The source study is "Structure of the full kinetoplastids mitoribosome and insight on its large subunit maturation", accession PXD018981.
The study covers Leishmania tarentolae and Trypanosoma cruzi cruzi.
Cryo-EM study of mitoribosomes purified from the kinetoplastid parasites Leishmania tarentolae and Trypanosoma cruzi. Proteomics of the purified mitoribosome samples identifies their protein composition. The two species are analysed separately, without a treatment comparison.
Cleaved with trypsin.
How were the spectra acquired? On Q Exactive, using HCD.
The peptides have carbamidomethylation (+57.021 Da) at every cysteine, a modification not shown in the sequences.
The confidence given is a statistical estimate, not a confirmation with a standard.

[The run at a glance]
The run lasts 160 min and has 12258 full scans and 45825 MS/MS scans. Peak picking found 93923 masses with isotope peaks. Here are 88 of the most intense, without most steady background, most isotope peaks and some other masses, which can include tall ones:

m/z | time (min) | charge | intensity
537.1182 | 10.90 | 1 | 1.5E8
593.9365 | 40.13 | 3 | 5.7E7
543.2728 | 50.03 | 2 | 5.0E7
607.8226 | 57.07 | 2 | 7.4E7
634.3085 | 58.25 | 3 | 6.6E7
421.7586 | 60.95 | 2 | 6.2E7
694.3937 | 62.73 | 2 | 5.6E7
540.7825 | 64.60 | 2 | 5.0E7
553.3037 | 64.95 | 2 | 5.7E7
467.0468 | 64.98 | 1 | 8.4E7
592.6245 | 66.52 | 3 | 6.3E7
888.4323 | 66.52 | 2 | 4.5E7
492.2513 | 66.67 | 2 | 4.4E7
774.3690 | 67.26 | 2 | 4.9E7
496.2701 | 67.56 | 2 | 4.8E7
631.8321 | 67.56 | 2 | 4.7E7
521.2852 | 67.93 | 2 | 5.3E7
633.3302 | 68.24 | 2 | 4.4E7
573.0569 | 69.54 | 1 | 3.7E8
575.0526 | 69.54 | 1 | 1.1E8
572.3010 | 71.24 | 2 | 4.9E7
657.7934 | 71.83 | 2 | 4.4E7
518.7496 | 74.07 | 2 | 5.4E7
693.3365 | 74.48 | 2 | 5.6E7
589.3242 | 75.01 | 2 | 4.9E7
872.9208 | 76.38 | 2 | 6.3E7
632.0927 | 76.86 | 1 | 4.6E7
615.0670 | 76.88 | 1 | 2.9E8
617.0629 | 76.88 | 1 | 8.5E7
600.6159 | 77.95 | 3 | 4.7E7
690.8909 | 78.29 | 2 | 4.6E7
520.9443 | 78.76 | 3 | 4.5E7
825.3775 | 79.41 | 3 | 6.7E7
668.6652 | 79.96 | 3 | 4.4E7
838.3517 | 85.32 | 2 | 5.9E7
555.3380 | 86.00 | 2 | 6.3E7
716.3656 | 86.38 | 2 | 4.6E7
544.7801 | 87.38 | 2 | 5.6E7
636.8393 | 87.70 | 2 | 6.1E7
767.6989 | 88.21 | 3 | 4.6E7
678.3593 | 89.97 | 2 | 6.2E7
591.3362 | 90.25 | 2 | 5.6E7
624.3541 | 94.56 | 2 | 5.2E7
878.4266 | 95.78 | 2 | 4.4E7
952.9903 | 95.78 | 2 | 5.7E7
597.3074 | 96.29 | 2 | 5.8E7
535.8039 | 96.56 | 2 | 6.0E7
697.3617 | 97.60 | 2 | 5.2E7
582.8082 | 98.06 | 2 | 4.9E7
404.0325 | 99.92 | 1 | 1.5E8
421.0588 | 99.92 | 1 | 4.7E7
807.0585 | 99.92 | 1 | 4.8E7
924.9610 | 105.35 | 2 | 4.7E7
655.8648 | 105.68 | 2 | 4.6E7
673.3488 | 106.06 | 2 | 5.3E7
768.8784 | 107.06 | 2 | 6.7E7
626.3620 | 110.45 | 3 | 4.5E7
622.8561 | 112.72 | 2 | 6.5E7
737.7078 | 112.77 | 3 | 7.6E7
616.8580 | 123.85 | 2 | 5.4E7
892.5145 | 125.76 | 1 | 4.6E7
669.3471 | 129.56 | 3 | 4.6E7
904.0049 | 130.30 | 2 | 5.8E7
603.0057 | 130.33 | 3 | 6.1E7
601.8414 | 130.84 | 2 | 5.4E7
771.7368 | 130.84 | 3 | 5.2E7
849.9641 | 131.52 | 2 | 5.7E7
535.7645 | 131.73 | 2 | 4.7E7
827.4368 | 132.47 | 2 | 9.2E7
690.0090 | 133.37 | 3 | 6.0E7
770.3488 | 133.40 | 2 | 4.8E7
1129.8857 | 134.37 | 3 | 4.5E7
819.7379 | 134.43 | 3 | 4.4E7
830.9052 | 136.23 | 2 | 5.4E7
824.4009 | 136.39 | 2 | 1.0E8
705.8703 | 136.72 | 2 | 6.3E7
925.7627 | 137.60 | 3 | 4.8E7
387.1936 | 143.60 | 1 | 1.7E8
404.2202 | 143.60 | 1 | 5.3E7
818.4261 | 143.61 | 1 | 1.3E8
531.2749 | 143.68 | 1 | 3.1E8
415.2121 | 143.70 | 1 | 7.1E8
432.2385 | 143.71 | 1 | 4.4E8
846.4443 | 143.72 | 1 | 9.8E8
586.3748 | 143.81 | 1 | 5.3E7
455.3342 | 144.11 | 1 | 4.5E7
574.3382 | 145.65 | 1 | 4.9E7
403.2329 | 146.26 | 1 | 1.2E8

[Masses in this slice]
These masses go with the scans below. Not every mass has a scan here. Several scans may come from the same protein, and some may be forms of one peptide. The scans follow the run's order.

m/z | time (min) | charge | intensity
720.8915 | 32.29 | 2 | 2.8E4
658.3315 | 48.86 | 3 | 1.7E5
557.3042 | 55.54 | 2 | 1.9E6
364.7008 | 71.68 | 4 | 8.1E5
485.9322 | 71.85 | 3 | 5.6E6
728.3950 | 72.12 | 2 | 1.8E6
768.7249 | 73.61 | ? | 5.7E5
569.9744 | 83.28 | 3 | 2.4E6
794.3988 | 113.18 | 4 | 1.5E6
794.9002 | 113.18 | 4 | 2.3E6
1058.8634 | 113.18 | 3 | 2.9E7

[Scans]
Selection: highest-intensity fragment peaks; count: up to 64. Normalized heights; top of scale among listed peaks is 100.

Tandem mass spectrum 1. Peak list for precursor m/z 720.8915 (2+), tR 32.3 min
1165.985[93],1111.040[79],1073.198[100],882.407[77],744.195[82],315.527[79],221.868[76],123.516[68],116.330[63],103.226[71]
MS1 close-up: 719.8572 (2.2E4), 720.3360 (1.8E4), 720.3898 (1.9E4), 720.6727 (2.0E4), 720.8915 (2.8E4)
Match: unassigned

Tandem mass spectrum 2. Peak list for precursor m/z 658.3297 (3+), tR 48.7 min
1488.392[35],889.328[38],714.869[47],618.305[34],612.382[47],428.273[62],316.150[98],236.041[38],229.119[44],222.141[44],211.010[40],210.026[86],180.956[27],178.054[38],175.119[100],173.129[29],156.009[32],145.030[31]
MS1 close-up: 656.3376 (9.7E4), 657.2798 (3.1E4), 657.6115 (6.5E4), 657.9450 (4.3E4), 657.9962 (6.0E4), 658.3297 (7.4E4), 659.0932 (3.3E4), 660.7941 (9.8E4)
Match: no confident match

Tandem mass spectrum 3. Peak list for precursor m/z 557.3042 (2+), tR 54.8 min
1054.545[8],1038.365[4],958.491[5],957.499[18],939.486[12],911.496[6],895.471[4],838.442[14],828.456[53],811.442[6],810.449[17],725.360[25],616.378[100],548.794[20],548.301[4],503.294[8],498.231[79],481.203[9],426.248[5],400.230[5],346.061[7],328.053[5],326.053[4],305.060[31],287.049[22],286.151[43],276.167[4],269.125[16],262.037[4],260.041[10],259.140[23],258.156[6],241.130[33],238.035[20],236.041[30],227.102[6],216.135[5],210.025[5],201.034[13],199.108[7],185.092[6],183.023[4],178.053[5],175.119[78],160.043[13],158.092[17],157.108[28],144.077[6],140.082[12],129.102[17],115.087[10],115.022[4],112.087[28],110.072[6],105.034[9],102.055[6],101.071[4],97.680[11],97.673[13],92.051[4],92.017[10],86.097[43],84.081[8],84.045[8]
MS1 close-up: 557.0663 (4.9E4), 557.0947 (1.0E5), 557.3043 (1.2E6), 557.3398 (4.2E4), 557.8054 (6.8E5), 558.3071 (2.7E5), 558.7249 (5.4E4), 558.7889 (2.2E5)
Match: REPDLGGITR - 99%
Protein: Uncharacterized protein (LtaPh_2702300, A0A640KIW7)
Assigned peaks: immonium E-H2O = 84.05; immonium L/I = 86.10; immonium E = 102.06; immonium R-NH3 = 112.09; y_1-H2O = 157.11; y_1-NH3 = 158.09; y_1 = 175.12; internal EP-CO = 199.11; internal EP = 227.10; a_2 = 258.16; y_2-NH3 = 259.14; b_2-NH3 = 269.13; y_2 = 276.17; b_2 = 286.15; b_4-NH3 = 481.20; b_4 = 498.23; y_5 = 503.29; p-H2O 2+ = 548.30; p-NH3 2+ = 548.79; y_6 = 616.38; b_7 = 725.36; y_8-H2O = 810.45; y_8 = 828.46; b_8 = 838.44; a_9 = 911.50; b_9 = 939.49; y_9 = 957.50

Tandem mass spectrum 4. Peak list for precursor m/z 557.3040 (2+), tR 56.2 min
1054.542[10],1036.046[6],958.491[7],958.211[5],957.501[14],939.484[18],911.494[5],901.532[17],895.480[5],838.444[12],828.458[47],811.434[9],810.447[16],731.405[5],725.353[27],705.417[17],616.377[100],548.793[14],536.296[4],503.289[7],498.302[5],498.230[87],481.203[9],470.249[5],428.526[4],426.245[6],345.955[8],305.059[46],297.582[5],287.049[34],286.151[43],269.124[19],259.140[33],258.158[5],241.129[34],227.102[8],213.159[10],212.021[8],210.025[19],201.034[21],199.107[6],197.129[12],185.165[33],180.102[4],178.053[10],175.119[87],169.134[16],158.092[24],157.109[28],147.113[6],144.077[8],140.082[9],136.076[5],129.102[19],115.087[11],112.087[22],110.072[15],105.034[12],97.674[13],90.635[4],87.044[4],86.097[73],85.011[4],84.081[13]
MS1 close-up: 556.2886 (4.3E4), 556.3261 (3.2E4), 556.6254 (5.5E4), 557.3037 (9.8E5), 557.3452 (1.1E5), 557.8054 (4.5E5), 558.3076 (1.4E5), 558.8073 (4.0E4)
Same precursor as scan 3. The peaks in common include that scan's b_7, b_8, b_9, y_1, y_5, y_6, y_8 and y_9.
Match: REPDLGGITR - 99%
Protein: Uncharacterized protein (LtaPh_2702300, A0A640KIW7)
Assigned peaks: immonium L/I = 86.10; immonium R-NH3 = 112.09; y_1-H2O = 157.11; y_1-NH3 = 158.09; y_1 = 175.12; internal EP-CO = 199.11; internal EP = 227.10; a_2 = 258.16; y_2-NH3 = 259.14; b_2-NH3 = 269.12; b_2 = 286.15; b_9 2+ = 470.25; b_4-NH3 = 481.20; b_4 = 498.23; y_5 = 503.29; p-NH3 2+ = 548.79; y_6 = 616.38; b_7 = 725.35; y_7 = 731.41; y_8-H2O = 810.45; y_8-NH3 = 811.43; y_8 = 828.46; b_8 = 838.44; a_9 = 911.49; b_9 = 939.48; y_9 = 957.50

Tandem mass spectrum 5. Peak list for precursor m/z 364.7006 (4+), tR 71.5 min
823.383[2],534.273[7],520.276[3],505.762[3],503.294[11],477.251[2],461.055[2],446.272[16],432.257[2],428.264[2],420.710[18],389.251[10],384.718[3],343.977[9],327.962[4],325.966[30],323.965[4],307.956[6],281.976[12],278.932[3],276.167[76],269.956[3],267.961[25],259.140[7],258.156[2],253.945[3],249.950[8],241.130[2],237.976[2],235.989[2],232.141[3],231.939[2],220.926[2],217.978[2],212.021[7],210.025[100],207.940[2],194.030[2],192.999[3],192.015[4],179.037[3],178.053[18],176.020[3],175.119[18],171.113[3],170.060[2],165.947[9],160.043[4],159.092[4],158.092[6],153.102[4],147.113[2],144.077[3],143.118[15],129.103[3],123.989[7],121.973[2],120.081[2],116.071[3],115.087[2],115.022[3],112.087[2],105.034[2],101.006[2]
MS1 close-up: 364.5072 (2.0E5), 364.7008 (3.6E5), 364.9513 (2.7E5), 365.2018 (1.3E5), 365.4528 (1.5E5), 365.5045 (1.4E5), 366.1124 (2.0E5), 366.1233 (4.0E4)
Relative to scan 3, this peptide measures about 342.18 Da heavier. Recurring here: scan 3's y_1, y_2 and y_5.
Match: WRREPDLGGITR - 99%
Protein: Uncharacterized protein (LtaPh_2702300, A0A640KIW7)
Assigned peaks: immonium R-NH3 = 112.09; y_1-NH3 = 158.09; immonium W = 159.09; y_1 = 175.12; y_2-H2O = 258.16; y_2-NH3 = 259.14; y_2 = 276.17; y_3 = 389.25; b_6 2+ = 420.71; y_4-H2O = 428.26; y_4 = 446.27; b_7 2+ = 477.25; y_5 = 503.29; b_8 2+ = 505.76; b_9 2+ = 534.27; b_6-NH3 = 823.38

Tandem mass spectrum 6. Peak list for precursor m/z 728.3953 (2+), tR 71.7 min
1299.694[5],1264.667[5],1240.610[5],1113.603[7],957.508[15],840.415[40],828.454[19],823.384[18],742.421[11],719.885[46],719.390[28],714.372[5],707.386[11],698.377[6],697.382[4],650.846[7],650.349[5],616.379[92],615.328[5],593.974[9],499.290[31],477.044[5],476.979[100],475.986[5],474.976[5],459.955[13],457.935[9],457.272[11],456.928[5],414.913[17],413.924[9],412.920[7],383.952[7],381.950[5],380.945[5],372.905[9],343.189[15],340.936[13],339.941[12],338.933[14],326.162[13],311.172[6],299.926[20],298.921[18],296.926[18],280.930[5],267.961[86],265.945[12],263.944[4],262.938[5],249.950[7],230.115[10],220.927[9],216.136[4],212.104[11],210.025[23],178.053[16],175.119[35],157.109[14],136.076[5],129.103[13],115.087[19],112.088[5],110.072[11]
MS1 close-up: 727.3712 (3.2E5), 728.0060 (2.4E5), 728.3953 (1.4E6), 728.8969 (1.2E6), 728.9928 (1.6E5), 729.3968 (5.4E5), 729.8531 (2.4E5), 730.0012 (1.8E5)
Relative to scan 3, this peptide measures about 342.18 Da heavier. The peaks in common include that scan's y_1, y_6, y_8 and y_9. Shifted by that mass: that scan's b_4 to 840.42 (b_6 here).
Match: WRREPDLGGITR - 90%
Protein: Uncharacterized protein (LtaPh_2702300, A0A640KIW7)
Assigned peaks: immonium R-NH3 = 112.09; y_1-H2O = 157.11; y_1 = 175.12; b_2-NH3 = 326.16; b_2 = 343.19; b_3 = 499.29; y_6 = 616.38; p-H2O 2+ = 719.39; p-NH3 2+ = 719.89; b_6-NH3 = 823.38; y_8 = 828.45; b_6 = 840.42; y_9 = 957.51; y_10 = 1113.60

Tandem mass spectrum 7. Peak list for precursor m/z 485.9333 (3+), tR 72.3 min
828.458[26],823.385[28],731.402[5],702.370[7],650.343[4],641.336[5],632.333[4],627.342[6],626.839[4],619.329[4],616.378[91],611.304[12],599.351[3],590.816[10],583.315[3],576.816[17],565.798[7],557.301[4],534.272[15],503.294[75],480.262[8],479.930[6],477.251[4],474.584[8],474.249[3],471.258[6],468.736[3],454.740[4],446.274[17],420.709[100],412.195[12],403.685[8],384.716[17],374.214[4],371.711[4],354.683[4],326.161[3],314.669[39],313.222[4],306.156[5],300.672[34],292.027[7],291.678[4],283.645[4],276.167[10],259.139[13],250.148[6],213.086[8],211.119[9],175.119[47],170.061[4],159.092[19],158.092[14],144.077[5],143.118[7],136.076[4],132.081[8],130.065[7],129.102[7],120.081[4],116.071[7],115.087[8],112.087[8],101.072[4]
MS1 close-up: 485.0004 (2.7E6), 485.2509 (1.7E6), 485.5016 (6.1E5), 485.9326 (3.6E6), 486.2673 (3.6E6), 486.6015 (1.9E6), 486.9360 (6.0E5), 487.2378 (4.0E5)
Same neutral mass as scan 6, at another charge. Recurring here: that scan's y_1, y_6 and y_8.
Match: WRREPDLGGITR - 99%
Protein: Uncharacterized protein (LtaPh_2702300, A0A640KIW7)
Assigned peaks: immonium R-NH3 = 112.09; y_1-NH3 = 158.09; immonium W = 159.09; y_1 = 175.12; internal PD = 213.09; b_3 2+ = 250.15; y_2-NH3 = 259.14; y_2 = 276.17; b_4-NH3 2+ = 306.16; b_4 2+ = 314.67; b_2-NH3 = 326.16; b_5-NH3 2+ = 354.68; b_6-NH3 2+ = 412.20; b_6 2+ = 420.71; y_4 = 446.27; b_7-NH3 2+ = 468.74; b_7 2+ = 477.25; p-H2O 3+ = 479.93; p-NH3 3+ = 480.26; y_5 = 503.29; b_9 2+ = 534.27; y_10 2+ = 557.30; b_10 2+ = 590.82; y_6-NH3 = 599.35; b_4-NH3 = 611.30; y_6 = 616.38; y_11-NH3 2+ = 626.84; y_11-NH3 2+ isotope = 627.34; b_11-H2O 2+ = 632.33; b_11 2+ = 641.34; y_7 = 731.40; b_6-NH3 = 823.39; y_8 = 828.46

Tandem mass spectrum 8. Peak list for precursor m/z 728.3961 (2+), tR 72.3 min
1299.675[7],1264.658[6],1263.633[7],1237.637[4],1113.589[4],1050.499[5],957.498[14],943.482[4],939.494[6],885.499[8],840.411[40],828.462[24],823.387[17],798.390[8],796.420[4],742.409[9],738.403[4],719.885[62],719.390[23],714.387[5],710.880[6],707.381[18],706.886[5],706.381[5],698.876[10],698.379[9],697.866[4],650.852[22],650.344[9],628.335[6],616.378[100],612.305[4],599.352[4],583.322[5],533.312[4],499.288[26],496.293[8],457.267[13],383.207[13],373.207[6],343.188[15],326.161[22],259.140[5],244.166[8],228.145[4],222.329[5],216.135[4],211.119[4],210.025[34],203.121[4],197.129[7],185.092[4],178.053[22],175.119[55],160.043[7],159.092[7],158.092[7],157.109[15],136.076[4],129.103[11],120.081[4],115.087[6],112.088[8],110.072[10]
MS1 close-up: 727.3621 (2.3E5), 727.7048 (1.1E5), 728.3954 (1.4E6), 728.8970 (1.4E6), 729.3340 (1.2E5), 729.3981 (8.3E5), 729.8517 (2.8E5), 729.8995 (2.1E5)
Same neutral mass as scan 7, in a different charge state and at about the same time. Recurring here: that scan's y_1, y_6 and y_8.
Match: WRREPDLGGITR - 85%; else RWREPDLGGITR - 5%
Protein: Uncharacterized protein (LtaPh_2702300, A0A640KIW7)
Assigned peaks, taking the likeliest candidate: immonium R-NH3 = 112.09; y_1-H2O = 157.11; y_1-NH3 = 158.09; immonium W = 159.09; y_1 = 175.12; y_2-NH3 = 259.14; b_2-NH3 = 326.16; b_2 = 343.19; internal REP = 383.21; b_3 = 499.29; y_6-NH3 = 599.35; y_6 = 616.38; b_4 = 628.34; b_5-H2O = 707.38; y_7-NH3 = 714.39; p-H2O 2+ = 719.39; p-NH3 2+ = 719.89; b_6-NH3 = 823.39; y_8 = 828.46; b_6 = 840.41; y_9-H2O = 939.49; y_9 = 957.50; b_9-NH3 = 1050.50; y_10 = 1113.59; b_11-NH3 = 1264.66

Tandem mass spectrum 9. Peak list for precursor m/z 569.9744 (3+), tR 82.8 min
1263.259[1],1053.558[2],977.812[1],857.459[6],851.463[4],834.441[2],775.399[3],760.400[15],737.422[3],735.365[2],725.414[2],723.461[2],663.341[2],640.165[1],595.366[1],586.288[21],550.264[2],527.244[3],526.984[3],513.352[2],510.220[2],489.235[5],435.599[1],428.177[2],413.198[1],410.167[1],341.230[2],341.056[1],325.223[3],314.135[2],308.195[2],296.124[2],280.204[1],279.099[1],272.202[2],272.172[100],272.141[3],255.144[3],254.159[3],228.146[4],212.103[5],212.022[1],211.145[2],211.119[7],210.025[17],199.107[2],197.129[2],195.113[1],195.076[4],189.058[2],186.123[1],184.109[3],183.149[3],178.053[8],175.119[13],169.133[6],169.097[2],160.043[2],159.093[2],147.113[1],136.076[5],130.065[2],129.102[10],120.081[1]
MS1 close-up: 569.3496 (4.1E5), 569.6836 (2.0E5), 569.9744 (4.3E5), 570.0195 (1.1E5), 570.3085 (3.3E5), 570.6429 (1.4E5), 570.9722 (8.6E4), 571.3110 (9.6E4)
Match: unassigned

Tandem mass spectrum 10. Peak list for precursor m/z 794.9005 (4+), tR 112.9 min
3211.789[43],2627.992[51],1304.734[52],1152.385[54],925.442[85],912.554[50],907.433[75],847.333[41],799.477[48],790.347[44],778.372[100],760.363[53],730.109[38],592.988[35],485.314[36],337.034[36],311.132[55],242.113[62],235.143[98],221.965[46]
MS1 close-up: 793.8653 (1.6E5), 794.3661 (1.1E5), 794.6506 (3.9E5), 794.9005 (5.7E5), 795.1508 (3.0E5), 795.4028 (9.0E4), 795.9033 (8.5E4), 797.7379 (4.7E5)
Match: VYGGGATTAFVPGSSSSSAADGTAYLTGRPIGAK at M+2 - 60%; else something unlisted - 40%
Protein: Ribosomal protein S8 (LtaPh_1808100, A0A640KDX6), if the peptide is right
Assigned peaks: a_2 = 235.14; internal PGS = 242.11; y_5 = 485.31; b_9-H2O = 760.36; b_9 = 778.37; y_8 = 799.48; b_10-H2O = 907.43; y_9 = 912.55; b_10 = 925.44; y_13 = 1304.73

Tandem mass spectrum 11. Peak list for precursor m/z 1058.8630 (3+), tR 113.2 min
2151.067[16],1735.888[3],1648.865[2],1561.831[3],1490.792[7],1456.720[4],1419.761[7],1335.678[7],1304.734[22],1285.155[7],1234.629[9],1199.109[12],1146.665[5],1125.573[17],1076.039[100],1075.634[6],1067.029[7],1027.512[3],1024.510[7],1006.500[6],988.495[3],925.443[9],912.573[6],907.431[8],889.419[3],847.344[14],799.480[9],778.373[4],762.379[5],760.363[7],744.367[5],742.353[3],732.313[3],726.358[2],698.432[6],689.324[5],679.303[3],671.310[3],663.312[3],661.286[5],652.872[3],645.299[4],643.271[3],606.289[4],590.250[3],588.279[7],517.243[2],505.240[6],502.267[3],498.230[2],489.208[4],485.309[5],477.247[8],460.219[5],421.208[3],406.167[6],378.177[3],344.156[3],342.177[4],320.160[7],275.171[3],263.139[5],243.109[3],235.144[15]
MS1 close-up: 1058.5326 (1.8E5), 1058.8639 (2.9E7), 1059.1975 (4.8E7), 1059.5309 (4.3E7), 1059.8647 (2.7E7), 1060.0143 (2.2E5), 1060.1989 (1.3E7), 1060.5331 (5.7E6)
Match: VYGGGATTAFVPGSSSSSAADGTAYLTGRPIGAK - 99%
Protein: Ribosomal protein S8 (LtaPh_1808100, A0A640KDX6)
Assigned peaks: a_2 = 235.14; internal GGGA = 243.11; b_2 = 263.14; y_3 = 275.17; b_3 = 320.16; internal TTAF = 421.21; a_6 = 477.25; y_5 = 485.31; b_6 = 505.24; b_7-H2O = 588.28; b_7 = 606.29; y_13 2+ = 652.87; b_8-H2O = 689.32; y_7 = 698.43; b_9-H2O = 760.36; b_9 = 778.37; y_8 = 799.48; b_10-H2O = 907.43; y_9 = 912.57; b_10 = 925.44; b_11-H2O = 1006.50; b_11 = 1024.51; y_22 2+ = 1027.51; y_23-H2O 2+ = 1067.03; y_10 = 1075.63; y_23 2+ = 1076.04; y_24 2+ = 1125.57; y_11 = 1146.67; y_25 2+ = 1199.11; y_26 2+ = 1234.63; y_27 2+ = 1285.16; y_13 = 1304.73; y_28 2+ = 1335.68; y_14 = 1419.76; y_32 2+ = 1456.72; y_15 = 1490.79; y_16 = 1561.83; y_17 = 1648.87; y_18 = 1735.89; y_23 = 2151.07

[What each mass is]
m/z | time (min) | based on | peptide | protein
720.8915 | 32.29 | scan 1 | unassigned | -
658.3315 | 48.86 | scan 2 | unassigned | -
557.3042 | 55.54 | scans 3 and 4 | REPDLGGITR | Uncharacterized protein (A0A640KIW7)
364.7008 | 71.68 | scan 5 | WRREPDLGGITR | Uncharacterized protein (A0A640KIW7)
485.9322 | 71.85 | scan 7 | WRREPDLGGITR | Uncharacterized protein (A0A640KIW7)
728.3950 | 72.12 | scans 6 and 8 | WRREPDLGGITR | Uncharacterized protein (A0A640KIW7)
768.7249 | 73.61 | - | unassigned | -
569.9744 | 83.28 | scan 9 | unassigned | -
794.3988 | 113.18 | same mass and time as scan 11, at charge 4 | VYGGGATTAFVPGSSSSSAADGTAYLTGRPIGAK | Ribosomal protein S8 (A0A640KDX6)
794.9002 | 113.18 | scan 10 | VYGGGATTAFVPGSSSSSAADGTAYLTGRPIGAK at M+2 (uncertain) | Ribosomal protein S8 (A0A640KDX6), if the peptide is right
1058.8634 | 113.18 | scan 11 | VYGGGATTAFVPGSSSSSAADGTAYLTGRPIGAK | Ribosomal protein S8 (A0A640KDX6)

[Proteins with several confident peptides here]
- Scans 3, 4, 5, 6, 7 and 8: 2 peptides of Uncharacterized protein (LtaPh_2702300, A0A640KIW7). These scans cover residues 164-175 of its 187 residues.